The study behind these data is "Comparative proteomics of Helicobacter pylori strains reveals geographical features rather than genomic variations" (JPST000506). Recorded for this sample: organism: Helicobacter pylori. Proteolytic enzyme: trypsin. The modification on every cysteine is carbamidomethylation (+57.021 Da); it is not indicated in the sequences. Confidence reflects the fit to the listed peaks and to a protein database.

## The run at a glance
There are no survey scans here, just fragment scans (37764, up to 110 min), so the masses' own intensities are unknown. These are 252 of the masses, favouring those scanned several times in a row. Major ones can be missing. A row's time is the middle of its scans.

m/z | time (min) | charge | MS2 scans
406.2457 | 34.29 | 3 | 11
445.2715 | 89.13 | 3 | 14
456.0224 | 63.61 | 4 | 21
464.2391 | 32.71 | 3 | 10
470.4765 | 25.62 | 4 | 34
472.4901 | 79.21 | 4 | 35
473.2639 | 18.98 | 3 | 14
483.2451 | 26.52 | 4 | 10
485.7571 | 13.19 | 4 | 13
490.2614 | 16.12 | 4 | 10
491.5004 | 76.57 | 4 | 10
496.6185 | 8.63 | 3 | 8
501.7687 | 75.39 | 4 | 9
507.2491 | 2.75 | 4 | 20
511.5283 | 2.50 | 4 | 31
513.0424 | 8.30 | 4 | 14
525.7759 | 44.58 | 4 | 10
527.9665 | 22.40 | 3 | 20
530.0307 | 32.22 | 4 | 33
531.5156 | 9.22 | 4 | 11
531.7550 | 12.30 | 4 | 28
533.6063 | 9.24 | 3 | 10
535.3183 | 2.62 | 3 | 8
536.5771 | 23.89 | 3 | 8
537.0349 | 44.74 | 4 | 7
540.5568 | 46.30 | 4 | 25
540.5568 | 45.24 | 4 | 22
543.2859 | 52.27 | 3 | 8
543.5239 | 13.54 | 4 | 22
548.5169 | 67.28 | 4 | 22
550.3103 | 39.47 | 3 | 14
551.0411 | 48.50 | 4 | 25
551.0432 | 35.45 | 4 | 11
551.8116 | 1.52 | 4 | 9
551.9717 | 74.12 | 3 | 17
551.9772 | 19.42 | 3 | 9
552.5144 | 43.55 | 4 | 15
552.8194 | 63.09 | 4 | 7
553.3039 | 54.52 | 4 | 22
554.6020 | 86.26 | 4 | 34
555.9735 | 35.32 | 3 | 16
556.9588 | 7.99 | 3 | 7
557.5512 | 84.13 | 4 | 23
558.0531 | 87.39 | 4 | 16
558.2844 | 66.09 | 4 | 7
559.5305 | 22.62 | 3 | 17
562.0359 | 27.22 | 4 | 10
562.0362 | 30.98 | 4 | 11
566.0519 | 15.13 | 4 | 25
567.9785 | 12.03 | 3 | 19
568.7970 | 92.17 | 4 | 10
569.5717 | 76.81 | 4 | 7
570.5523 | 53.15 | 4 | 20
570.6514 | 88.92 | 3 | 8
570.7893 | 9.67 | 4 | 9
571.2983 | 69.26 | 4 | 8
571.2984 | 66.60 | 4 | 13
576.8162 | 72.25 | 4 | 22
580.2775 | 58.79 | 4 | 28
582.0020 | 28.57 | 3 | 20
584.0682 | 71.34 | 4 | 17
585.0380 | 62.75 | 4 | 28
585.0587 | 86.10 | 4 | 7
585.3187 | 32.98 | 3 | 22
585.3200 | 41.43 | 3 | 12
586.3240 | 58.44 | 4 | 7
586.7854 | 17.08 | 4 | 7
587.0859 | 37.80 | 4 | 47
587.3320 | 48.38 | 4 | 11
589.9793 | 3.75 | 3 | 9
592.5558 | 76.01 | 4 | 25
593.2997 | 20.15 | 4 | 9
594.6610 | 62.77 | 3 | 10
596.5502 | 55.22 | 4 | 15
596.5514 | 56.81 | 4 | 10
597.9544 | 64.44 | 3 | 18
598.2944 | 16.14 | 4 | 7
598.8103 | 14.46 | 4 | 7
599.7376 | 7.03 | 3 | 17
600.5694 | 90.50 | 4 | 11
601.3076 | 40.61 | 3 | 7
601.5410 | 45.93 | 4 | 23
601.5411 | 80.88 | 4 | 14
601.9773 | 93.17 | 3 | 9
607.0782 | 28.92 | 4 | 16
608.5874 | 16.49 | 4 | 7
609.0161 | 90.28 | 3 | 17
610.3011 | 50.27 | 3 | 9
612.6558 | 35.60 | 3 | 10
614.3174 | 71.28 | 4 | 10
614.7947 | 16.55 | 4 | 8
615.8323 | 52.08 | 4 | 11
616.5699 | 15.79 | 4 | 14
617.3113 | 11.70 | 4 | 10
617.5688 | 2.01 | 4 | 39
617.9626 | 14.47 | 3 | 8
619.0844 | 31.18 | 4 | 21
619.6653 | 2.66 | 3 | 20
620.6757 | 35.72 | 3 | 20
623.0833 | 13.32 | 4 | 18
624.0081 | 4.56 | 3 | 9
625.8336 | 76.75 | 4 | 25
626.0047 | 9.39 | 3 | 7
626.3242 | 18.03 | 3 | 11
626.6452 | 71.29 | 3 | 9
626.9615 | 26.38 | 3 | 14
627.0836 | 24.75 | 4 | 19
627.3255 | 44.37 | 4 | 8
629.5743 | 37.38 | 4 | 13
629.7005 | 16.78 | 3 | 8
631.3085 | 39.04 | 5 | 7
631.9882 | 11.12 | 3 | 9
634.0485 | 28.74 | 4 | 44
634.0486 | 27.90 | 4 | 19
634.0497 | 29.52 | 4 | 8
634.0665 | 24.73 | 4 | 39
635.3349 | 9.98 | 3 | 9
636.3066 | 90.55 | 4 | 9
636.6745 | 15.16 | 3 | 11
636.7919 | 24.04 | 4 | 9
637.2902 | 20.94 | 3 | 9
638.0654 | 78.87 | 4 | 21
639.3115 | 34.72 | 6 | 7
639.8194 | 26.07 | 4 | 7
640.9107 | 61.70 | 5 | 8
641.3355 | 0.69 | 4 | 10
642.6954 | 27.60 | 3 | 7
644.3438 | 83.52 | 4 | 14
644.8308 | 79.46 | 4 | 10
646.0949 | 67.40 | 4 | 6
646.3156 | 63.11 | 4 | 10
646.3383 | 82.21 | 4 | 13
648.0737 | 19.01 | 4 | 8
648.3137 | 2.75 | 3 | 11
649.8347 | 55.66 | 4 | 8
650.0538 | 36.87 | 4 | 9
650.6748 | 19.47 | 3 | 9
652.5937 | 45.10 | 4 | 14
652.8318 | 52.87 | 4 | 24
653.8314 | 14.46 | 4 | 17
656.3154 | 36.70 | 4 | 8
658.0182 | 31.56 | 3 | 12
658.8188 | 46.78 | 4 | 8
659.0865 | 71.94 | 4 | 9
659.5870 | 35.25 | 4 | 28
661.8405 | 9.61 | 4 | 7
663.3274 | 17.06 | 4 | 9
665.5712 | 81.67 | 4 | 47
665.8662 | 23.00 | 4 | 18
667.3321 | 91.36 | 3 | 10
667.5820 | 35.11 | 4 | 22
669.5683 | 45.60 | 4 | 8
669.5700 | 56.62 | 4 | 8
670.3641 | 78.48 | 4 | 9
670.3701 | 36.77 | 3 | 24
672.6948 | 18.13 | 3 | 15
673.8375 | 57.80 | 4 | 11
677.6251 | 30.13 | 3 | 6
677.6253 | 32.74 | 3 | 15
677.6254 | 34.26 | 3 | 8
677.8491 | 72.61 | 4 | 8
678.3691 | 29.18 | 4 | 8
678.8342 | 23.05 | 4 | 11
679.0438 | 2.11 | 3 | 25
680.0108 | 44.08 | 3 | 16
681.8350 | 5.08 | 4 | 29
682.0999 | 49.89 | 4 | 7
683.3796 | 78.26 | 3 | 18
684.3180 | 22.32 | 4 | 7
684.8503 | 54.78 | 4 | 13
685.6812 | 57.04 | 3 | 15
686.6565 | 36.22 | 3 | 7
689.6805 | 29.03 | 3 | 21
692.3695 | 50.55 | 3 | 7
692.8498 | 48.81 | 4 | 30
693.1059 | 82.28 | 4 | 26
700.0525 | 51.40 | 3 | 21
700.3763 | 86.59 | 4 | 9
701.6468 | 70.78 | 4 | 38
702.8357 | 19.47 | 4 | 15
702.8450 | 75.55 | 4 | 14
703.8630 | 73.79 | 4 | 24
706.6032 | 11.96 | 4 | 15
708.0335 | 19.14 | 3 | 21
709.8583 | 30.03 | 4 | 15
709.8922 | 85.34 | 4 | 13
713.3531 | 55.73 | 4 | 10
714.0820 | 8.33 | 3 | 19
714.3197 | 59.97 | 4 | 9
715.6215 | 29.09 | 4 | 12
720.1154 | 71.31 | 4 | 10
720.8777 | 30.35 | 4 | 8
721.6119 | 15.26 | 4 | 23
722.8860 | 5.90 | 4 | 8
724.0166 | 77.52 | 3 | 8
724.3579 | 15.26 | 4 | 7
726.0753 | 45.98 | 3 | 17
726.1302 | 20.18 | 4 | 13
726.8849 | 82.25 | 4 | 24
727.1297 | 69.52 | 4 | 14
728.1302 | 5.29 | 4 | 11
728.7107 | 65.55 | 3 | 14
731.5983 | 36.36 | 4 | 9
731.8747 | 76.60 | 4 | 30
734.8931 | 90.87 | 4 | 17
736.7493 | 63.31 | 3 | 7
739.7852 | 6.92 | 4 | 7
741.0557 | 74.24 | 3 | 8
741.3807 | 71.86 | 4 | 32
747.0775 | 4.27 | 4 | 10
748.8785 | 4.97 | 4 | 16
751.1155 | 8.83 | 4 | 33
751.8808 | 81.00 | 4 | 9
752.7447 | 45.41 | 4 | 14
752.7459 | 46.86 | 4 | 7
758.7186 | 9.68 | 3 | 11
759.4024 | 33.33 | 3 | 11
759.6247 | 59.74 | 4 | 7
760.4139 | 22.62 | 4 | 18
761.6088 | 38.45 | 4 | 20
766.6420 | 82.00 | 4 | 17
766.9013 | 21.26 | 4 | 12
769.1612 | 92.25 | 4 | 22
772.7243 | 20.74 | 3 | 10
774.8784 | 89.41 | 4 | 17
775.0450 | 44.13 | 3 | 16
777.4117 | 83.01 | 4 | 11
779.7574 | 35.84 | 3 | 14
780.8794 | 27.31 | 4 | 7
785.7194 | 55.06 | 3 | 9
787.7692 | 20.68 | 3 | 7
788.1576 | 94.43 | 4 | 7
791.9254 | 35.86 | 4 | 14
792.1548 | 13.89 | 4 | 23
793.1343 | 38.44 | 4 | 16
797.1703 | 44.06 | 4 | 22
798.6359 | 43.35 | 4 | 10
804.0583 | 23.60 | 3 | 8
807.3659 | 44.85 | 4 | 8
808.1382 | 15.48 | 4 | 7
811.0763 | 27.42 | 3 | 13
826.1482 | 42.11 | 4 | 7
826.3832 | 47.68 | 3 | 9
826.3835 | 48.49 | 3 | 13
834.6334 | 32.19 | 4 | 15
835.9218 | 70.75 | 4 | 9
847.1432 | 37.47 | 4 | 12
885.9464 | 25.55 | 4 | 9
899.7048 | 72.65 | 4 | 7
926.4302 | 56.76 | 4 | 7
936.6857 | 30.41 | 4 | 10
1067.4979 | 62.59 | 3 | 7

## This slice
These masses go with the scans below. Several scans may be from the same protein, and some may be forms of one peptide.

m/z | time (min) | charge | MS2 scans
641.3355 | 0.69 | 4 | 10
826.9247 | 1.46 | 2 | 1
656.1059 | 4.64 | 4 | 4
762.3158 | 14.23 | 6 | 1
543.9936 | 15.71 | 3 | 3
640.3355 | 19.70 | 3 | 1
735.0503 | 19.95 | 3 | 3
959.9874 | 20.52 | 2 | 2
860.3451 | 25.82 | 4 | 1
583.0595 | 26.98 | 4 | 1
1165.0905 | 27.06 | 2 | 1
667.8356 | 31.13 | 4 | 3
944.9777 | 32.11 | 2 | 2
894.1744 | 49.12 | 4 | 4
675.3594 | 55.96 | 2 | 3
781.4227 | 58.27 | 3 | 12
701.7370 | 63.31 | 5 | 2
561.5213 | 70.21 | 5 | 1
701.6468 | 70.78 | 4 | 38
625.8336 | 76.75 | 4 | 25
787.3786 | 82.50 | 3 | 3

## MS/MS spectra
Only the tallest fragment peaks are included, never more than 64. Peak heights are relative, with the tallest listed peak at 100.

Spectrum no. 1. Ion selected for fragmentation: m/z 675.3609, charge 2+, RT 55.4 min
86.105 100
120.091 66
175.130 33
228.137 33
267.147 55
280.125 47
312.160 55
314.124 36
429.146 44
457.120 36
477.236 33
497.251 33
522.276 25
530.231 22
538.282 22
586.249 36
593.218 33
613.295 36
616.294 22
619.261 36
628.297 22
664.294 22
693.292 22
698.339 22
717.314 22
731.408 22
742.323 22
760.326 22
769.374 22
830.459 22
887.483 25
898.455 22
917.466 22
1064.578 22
Fragment ions: no assignments
Putative peptide: unidentified

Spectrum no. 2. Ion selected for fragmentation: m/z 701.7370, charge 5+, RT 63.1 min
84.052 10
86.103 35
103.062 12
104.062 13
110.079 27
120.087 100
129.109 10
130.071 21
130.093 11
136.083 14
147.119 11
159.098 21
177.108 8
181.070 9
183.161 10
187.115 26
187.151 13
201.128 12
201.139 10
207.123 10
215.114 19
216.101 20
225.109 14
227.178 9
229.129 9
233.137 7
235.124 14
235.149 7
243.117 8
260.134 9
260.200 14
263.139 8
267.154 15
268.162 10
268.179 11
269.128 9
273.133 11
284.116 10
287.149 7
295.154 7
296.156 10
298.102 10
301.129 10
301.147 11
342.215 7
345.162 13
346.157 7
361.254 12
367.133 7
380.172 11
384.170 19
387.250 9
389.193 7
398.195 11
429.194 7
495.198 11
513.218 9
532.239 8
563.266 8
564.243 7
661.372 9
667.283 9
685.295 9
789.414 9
Fragment ions: a2+ at 267.154; y2+ at 260.200; y5+ at 661.372; y6+ at 789.414; b5-H2O+ at 563.266; b5-NH3+ at 564.243
Putative peptide: FFNTAYVYHPYHWTPIGFMDDIQNWTLK
Certainty: 60%
From: Zinc protease PqqE (pqqE, O25656), if the peptide is right

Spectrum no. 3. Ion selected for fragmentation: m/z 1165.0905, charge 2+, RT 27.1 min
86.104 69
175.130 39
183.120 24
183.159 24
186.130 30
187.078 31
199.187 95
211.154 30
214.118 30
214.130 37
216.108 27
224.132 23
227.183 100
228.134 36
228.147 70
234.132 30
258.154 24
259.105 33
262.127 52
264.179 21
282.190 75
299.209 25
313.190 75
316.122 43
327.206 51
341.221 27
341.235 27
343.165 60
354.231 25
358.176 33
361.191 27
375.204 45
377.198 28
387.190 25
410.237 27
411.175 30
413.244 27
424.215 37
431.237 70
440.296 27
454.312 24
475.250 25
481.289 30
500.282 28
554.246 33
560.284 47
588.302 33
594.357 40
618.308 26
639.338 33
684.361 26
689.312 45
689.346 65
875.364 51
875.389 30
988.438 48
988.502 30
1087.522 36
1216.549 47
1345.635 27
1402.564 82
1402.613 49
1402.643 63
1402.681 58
Fragment ions: y2-H2O+ at 228.147; y4+ at 431.237; y13+ at 1402.643; y5+ at 560.284; y6+ at 689.312; y10+ at 1087.522; y8+ at 875.389; y12+ at 1345.635
Putative peptide: IILNVNFIGEEVLGEEEANAR
Certainty: 90%
From: L-glutamate gamma-semialdehyde dehydrogenase (A0A6F8ESG6)

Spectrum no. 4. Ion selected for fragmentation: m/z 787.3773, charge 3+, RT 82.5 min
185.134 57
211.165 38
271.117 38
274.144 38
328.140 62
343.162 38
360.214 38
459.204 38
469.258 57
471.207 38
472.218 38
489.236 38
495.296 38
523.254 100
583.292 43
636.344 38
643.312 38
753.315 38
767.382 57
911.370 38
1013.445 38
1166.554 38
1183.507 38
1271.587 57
Fragment ions: no assignments
Putative peptide: not identified

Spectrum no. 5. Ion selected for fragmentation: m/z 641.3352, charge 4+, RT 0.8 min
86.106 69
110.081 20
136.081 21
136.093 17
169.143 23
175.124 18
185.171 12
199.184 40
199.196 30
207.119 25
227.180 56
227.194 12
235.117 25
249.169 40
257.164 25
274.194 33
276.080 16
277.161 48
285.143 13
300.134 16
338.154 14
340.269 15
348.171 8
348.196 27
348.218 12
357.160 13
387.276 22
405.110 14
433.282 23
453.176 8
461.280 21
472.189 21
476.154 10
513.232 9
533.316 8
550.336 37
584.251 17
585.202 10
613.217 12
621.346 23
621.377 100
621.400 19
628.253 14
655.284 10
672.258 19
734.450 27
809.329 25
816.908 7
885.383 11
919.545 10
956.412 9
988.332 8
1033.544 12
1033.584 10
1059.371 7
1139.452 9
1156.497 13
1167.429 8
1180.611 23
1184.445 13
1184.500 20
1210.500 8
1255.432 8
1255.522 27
Fragment ions: y5+ at 621.377; b2+ at 227.180; a2+ at 199.184; y4+ at 550.336; y2+ at 274.194; int LYA at 348.196; y6+ at 734.450; y2-NH3+ at 257.164; y3+ at 387.276; int ILYA at 461.280; int PVCD at 472.189; int NNA at 300.134; int CDE at 405.110; int PVC at 357.160; y8+ at 919.545; y9+ at 1033.584; y4-NH3+ at 533.316; int DEAH at 453.176; y14++ at 816.908
Putative peptide: LILYAPVCDEAHFNNAIAYLVR
Certainty: 90%
From: L-glutamate gamma-semialdehyde dehydrogenase (A0A6F8ESG6)

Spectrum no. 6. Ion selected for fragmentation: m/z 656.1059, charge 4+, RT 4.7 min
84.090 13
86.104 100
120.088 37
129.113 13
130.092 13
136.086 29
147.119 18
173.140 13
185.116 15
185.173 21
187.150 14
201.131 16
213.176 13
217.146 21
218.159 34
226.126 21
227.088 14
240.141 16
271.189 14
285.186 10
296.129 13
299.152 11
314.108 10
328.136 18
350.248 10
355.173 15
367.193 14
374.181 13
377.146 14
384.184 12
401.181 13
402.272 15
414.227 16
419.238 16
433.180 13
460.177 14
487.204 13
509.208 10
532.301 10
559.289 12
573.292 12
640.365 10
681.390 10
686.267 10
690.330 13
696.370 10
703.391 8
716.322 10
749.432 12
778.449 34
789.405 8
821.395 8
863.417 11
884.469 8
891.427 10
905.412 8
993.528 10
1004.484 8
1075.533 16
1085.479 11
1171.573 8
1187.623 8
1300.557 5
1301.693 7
Fragment ions: y4+ at 402.272; y9+ at 993.528; b8+ at 789.405; b9-H2O+ at 884.469; y13++ at 703.391
Putative peptide: IVVTGMGMINSLGLNKEDSFLAIAK
Certainty: 60%
From: 3-oxoacyl-[acyl-carrier-protein] synthase 2 (CV728_03280, A0A518YHC2), if the peptide is right

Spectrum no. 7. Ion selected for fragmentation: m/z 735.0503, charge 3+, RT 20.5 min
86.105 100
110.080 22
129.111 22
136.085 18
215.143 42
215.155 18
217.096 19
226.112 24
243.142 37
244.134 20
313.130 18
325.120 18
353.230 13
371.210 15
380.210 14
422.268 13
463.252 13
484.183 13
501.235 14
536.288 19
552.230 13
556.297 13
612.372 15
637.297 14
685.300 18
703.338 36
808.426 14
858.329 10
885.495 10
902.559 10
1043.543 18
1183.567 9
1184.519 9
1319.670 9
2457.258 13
Fragment ions: no assignments
Putative peptide: no reliable match

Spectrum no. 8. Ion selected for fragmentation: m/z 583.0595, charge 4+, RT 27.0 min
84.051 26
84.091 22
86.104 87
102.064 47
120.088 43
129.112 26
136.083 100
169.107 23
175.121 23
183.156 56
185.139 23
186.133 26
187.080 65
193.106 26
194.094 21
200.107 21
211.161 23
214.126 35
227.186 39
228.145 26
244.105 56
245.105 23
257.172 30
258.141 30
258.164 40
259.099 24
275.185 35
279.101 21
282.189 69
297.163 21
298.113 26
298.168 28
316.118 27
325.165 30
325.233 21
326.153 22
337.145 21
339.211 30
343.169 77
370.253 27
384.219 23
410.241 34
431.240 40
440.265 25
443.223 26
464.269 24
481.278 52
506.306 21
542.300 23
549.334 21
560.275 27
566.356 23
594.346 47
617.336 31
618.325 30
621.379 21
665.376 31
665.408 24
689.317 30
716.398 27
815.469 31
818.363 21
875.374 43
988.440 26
Same neutral mass as scan 3, at another charge and at about the same time. Recurring here: that scan's y4+, y5+, y6+ and y8+.
Fragment ions: y3-NH3+ at 343.169; y8+ at 875.374; y4+ at 431.240; y6+ at 689.317; y5+ at 560.275; y2-H2O+ at 228.145; imm R at 129.112; y1+ at 175.121; y7+ at 818.363
Putative peptide: IILNVNFIGEEVLGEEEANAR
Certainty: 90%
From: L-glutamate gamma-semialdehyde dehydrogenase (A0A6F8ESG6)

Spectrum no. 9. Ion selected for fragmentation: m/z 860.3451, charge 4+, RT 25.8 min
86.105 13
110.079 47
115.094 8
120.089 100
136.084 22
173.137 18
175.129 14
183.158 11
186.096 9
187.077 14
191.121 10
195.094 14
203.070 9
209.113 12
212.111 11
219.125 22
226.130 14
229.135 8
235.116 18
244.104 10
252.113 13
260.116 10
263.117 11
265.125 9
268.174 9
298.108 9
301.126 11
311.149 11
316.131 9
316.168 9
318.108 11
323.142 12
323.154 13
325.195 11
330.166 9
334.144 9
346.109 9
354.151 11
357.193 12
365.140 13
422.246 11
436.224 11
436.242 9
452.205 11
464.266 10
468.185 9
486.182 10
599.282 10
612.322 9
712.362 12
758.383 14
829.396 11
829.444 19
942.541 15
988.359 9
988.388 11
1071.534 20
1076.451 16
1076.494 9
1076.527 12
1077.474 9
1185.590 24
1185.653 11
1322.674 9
Fragment ions: y8+ at 988.388; y10-NH3++ at 599.282; y8-NH3++ at 486.182
Putative peptide: SDDDFYELVGDDDGVFGCMSLIACHDTCPK
Certainty: 60%
From: Fumarate reductase iron-sulfur subunit (frdB, A0A0B2EXE0), if the peptide is right

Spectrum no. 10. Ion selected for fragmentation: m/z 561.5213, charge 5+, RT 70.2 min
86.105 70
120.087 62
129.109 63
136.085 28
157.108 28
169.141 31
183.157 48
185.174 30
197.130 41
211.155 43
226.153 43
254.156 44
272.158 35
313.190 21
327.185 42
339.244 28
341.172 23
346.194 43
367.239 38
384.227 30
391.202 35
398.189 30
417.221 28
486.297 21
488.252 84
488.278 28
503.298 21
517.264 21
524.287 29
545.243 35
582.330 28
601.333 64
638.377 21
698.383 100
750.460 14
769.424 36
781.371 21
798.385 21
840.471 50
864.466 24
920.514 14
Fragment ions: y7+ at 698.383; y5+ at 488.252; y6+ at 601.333; y9+ at 840.471; y8+ at 769.424; int GTI at 272.158; int PWNF at 545.243; y1-H2O+ at 157.108; y4+ at 417.221; b4+ at 313.190
Putative peptide: GVGVVIAPWNFPVGISVGTIAAPLAAGNR
Certainty: 90%
From: L-glutamate gamma-semialdehyde dehydrogenase (A0A6F8ESG6)

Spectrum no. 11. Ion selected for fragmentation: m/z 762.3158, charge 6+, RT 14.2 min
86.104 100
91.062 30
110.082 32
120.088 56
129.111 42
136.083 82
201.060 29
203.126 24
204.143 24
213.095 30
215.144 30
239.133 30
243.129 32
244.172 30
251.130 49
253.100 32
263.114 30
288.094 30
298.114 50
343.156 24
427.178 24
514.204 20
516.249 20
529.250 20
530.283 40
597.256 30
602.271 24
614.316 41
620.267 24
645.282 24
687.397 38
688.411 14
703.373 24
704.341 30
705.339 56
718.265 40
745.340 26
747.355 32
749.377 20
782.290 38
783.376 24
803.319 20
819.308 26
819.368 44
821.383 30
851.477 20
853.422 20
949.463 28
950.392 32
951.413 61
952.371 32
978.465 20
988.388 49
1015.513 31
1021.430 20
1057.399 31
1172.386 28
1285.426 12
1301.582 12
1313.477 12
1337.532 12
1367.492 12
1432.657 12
Fragment ions: y8+ at 988.388; imm R at 129.111; b13++ at 782.290; y5+ at 620.267; y5-H2O+ at 602.271; y12+ at 1432.657; y11+ at 1301.582; b23++ at 1337.532
Putative peptide: FMIDSHDERSDDDFYELVGDDDGVFGCMSLIACHDTCPK
Certainty: 60%
From: Fumarate reductase iron-sulfur subunit (frdB, A0A0B2EXE0), if the peptide is right

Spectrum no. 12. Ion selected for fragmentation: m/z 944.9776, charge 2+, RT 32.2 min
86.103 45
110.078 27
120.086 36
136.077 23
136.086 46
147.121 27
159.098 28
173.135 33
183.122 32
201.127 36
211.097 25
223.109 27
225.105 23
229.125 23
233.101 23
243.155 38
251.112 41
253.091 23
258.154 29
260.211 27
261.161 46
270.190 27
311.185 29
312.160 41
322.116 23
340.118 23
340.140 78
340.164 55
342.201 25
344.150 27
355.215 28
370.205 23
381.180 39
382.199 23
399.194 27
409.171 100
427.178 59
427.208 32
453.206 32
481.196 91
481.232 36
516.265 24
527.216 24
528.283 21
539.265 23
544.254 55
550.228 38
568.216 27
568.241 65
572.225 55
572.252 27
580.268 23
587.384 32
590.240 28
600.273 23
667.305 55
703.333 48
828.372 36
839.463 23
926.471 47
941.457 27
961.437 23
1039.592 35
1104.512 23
Fragment ions: b4-H2O+ at 409.171; b4+ at 427.178; b5-H2O+ at 572.225; b6+ at 703.333; a3+ at 312.160; y9+ at 1039.592; y5+ at 587.384; b5+ at 590.240; imm Y at 136.077; y7+ at 839.463
Putative peptide: [Gln->pyro-Glu]-QDLSYLFISHDLDVIK
Certainty: 90%
From: ABC transporter ATP-binding protein (HK440_02120, A0AAE7ANM6)

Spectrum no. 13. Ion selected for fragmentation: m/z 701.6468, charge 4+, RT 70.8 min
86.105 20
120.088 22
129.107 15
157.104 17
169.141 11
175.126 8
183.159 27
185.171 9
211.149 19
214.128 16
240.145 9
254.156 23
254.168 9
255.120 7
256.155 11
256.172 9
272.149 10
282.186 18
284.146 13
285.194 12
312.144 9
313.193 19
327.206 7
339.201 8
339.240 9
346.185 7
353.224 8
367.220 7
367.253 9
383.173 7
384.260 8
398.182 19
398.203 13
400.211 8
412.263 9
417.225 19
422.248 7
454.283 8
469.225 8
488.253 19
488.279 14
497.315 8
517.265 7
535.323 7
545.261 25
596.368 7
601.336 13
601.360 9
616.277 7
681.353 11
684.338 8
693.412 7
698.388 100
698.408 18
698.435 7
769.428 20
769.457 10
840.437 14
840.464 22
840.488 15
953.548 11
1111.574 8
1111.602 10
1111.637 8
Same neutral mass as scan 10, in a different charge state. The peaks in common include that scan's b4+, y4+, y5+, y6+, y7+, y8+ and y9+.
Fragment ions: y7+ at 698.388; y9+ at 840.464; y8+ at 769.428; y5+ at 488.253; b4+ at 313.193; y4+ at 417.225; int PWN at 398.182; y6+ at 601.336; y7-NH3+ at 681.353; y10+ at 953.548; b5+ at 412.263; a5+ at 384.260; y12+ at 1111.637; y3+ at 346.185; b7+ at 596.368
Putative peptide: GVGVVIAPWNFPVGISVGTIAAPLAAGNR
Certainty: 90%
From: L-glutamate gamma-semialdehyde dehydrogenase (A0A6F8ESG6)

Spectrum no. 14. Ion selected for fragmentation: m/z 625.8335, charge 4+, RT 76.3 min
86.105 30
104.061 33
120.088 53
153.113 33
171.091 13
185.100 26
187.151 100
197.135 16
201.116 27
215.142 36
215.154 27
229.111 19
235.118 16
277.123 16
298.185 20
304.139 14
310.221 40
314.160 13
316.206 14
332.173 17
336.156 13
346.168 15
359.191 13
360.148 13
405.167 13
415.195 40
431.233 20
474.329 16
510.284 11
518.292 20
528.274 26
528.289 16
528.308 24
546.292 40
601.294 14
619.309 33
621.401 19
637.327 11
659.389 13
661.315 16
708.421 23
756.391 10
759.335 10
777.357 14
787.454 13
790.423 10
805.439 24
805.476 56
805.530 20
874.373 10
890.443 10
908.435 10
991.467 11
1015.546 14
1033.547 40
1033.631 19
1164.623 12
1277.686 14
Fragment ions: y7+ at 805.476; int PSFTL at 546.292; b2+ at 215.142; b6-H2O+ at 619.309; y6+ at 708.421; y5+ at 621.401; y4+ at 474.329; y9-H2O+ at 1015.546; y11+ at 1277.686; int SFT at 336.156; y14-NH3++ at 787.454; y10+ at 1164.623; b6+ at 637.327; b10-H2O+ at 991.467
Putative peptide: TLTSSFESGVITLMPMPSFTLIK
Certainty: 90%
From: Fumarate reductase iron-sulfur subunit (frdB, A0A0B2EXE0)

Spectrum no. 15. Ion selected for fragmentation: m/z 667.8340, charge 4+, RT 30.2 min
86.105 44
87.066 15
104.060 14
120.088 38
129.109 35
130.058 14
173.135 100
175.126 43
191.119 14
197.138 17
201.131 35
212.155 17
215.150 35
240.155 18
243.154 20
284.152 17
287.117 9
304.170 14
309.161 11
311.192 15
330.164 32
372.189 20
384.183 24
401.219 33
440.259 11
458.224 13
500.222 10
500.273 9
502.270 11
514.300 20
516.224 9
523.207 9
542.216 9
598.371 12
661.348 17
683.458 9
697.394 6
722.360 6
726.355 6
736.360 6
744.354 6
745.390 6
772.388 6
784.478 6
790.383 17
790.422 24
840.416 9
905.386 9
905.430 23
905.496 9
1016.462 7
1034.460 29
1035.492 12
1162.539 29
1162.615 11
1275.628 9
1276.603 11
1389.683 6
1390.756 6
Fragment ions: y3+ at 401.219; b3+ at 330.164; y8+ at 1034.460; y3-NH3+ at 384.183; y6+ at 790.422; y7+ at 905.430; y4+ at 514.300; b6+ at 661.348; b7+ at 790.383; y10+ at 1275.628; y8-H2O+ at 1016.462; b7-H2O+ at 772.388; y11+ at 1389.683
Putative peptide: SLELFAETMGSLNLKEDEFLPER
Certainty: 90%
From: Zinc protease PqqE (pqqE, O25656)

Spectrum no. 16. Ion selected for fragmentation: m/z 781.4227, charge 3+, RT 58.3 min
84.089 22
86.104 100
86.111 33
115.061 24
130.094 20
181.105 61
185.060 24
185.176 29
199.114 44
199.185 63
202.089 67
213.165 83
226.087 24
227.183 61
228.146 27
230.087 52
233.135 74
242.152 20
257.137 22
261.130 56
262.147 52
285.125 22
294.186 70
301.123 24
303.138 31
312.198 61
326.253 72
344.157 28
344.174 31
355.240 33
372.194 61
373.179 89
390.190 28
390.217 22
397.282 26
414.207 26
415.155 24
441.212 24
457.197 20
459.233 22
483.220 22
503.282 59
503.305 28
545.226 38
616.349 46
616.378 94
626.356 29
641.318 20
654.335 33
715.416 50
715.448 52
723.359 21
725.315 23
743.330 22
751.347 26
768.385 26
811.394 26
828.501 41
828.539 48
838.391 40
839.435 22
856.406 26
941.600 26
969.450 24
Fragment ions: no assignments
Putative peptide: not identified

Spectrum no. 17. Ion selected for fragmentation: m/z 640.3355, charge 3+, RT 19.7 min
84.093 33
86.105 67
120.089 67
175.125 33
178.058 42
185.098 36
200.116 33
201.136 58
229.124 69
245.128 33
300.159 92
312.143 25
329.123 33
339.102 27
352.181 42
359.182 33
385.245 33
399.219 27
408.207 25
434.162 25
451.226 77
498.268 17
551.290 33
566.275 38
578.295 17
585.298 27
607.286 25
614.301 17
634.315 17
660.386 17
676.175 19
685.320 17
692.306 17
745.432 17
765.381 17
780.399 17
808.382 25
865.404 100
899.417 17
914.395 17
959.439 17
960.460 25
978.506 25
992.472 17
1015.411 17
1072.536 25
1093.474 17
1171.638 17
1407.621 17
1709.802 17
Fragment ions: y7+ at 865.404; b3+ at 300.159; y3+ at 451.226; y6+ at 808.382; y8-H2O+ at 960.460; y8+ at 978.506
Putative peptide: IDAIVPFNALGLEDFER
Certainty: 90%
From: a variant or close relative of Chaperone protein ClpB (C2R72_00315, A0A2T6VYL0)

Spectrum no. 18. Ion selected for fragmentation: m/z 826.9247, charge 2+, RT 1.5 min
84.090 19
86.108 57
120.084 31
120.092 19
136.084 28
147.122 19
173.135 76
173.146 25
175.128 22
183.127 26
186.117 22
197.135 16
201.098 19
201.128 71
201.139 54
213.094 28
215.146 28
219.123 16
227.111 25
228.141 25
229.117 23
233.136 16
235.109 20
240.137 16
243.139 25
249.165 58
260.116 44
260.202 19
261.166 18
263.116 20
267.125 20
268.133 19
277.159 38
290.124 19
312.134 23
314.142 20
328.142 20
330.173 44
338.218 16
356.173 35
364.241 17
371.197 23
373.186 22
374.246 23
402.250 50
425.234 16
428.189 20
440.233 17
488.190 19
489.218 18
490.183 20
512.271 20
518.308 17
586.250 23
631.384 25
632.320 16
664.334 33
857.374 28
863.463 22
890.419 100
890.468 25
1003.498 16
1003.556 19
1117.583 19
Fragment ions: imm F at 120.084; y6+ at 631.384; y3+ at 374.246; y8+ at 863.463; y2+ at 260.202; b4-H2O+ at 425.234
Putative peptide: SLELFAETMGSLNLK
Certainty: 90%
From: Zinc protease PqqE (pqqE, O25656)

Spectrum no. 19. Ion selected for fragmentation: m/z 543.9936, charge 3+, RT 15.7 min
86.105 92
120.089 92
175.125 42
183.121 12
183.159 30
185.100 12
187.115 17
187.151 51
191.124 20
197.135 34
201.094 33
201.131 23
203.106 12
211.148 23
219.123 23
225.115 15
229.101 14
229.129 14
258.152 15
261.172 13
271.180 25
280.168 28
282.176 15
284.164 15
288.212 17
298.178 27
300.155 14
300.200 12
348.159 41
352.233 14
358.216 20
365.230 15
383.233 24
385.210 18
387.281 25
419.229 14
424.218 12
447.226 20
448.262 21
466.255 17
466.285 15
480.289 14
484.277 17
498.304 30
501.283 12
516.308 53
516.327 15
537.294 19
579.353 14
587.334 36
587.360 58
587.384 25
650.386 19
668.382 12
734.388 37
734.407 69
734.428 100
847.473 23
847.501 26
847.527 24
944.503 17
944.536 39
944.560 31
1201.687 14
Fragment ions: y6+ at 734.428; y5+ at 587.360; b5+ at 516.308; int FAE at 348.159; y8+ at 944.560; y4-H2O+ at 498.304; b3-H2O+ at 298.178; y7+ at 847.501; y3+ at 387.281; y2-NH3+ at 271.180; int PLF at 358.216; int FAEV at 447.226; y4+ at 516.327; int AEV at 300.155; y11+ at 1201.687
Putative peptide: ITTLSVAPLFAEVIR
Certainty: 90%
From: Ribose-phosphate pyrophosphokinase (prs, P56184)

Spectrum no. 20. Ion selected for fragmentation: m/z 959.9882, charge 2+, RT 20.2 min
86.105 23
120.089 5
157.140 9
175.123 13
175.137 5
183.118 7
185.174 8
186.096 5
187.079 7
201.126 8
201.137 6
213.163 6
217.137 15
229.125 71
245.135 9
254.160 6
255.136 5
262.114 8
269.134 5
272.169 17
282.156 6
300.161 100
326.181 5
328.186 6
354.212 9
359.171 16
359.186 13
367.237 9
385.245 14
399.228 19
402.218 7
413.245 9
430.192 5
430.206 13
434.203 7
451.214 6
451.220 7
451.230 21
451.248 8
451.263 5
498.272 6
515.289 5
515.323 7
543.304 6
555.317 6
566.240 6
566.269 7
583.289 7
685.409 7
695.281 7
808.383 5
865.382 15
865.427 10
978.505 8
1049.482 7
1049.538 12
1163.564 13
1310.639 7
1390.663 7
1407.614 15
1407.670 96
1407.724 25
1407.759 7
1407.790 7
The same neutral mass as scan 17, at another charge. Shared peaks include that scan's y3+, y6+ and y8+.
Fragment ions: y12+ at 1407.670; y3+ at 451.230; int PFN at 359.171; a4+ at 385.245; int PFNA at 430.206; y10+ at 1163.564; y9+ at 1049.538; b4+ at 413.245; a2+ at 201.126; y8+ at 978.505; y3-NH3+ at 434.203; y11+ at 1310.639; y12-NH3+ at 1390.663; y6+ at 808.383
Putative peptide: IDAIVPFNALGLEDFER
Certainty: 99%
From: a variant or close relative of Chaperone protein ClpB (C2R72_00315, A0A2T6VYL0)

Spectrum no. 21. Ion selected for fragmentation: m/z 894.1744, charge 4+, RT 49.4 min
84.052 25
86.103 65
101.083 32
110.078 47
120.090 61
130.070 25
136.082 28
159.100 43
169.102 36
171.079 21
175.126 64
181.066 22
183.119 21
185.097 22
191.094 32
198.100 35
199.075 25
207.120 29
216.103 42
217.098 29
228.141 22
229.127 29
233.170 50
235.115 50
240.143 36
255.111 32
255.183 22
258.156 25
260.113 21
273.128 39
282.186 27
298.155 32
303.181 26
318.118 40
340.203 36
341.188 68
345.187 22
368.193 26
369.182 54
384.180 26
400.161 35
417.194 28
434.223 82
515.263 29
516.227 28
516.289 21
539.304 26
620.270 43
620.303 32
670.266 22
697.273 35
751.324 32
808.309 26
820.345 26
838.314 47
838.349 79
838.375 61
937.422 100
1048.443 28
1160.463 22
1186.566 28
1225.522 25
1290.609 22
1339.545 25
Fragment ions: y8+ at 937.422; y3+ at 434.223; y7+ at 838.349; b4-NH3+ at 369.182; y5+ at 620.270; y4-H2O++ at 273.128; b3-H2O+ at 255.111; y6+ at 751.324; b5-H2O+ at 515.263; y3-NH3+ at 417.194; int LNCQ at 516.227; y9-NH3+ at 1048.443; b11-H2O+ at 1186.566; b4-H2O+ at 368.193; y2+ at 303.181; y7-H2O+ at 820.345; y11+ at 1339.545; y10+ at 1225.522
Putative peptide: QSGLFIQSEVDEHPALAWLLNCQVSMGEMQR
Certainty: 80%
Lower-ranked matches: QSGLFIQSEVNEHPALAWLLDCQVSMGEMQR (5%)
From: Tryptophan--tRNA ligase (trpS, P56396), if the peptide is right

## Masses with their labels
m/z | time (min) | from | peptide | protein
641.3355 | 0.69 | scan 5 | LILYAPVCDEAHFNNAIAYLVR | L-glutamate gamma-semialdehyde dehydrogenase (A0A6F8ESG6)
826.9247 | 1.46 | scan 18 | SLELFAETMGSLNLK | pqqE
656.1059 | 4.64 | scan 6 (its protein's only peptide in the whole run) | IVVTGMGMINSLGLNKEDSFLAIAK (uncertain) | 3-oxoacyl-[acyl-carrier-protein] synthase 2 (A0A518YHC2), if the peptide is right (rests on one peptide)
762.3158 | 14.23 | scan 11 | FMIDSHDERSDDDFYELVGDDDGVFGCMSLIACHDTCPK (uncertain) | frdB, if the peptide is right
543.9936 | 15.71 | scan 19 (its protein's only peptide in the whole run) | ITTLSVAPLFAEVIR | prs (rests on one peptide)
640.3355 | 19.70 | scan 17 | IDAIVPFNALGLEDFER | a variant or close relative of Chaperone protein ClpB (A0A2T6VYL0)
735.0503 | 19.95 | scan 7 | not assigned | -
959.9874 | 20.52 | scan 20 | IDAIVPFNALGLEDFER | a variant or close relative of Chaperone protein ClpB (A0A2T6VYL0)
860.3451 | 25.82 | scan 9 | SDDDFYELVGDDDGVFGCMSLIACHDTCPK (uncertain) | frdB, if the peptide is right
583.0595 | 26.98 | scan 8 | IILNVNFIGEEVLGEEEANAR | L-glutamate gamma-semialdehyde dehydrogenase (A0A6F8ESG6)
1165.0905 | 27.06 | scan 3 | IILNVNFIGEEVLGEEEANAR | L-glutamate gamma-semialdehyde dehydrogenase (A0A6F8ESG6)
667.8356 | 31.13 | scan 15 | SLELFAETMGSLNLKEDEFLPER | pqqE
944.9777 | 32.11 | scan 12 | [Gln->pyro-Glu]-QDLSYLFISHDLDVIK | ABC transporter ATP-binding protein (A0AAE7ANM6)
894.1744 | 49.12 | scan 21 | QSGLFIQSEVDEHPALAWLLNCQVSMGEMQR (uncertain) | trpS, if the peptide is right
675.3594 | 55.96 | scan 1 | not assigned | -
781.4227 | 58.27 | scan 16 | not assigned | -
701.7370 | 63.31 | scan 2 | FFNTAYVYHPYHWTPIGFMDDIQNWTLK (uncertain) | pqqE, if the peptide is right
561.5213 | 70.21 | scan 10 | GVGVVIAPWNFPVGISVGTIAAPLAAGNR | L-glutamate gamma-semialdehyde dehydrogenase (A0A6F8ESG6)
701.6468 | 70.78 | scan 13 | GVGVVIAPWNFPVGISVGTIAAPLAAGNR | L-glutamate gamma-semialdehyde dehydrogenase (A0A6F8ESG6)
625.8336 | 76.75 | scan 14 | TLTSSFESGVITLMPMPSFTLIK | frdB
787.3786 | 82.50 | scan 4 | not assigned | -

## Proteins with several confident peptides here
- Scans 3, 5, 8, 10 and 13: 3 peptides of L-glutamate gamma-semialdehyde dehydrogenase (A0A6F8ESG6). These scans cover residues 138-158, 388-409 and 635-663 of its 1185 residues.
- Scans 15 and 18: 2 peptides of Zinc protease PqqE (pqqE, O25656). These scans cover residues 130-152 of its 444 residues. Scan 2 may belong here too.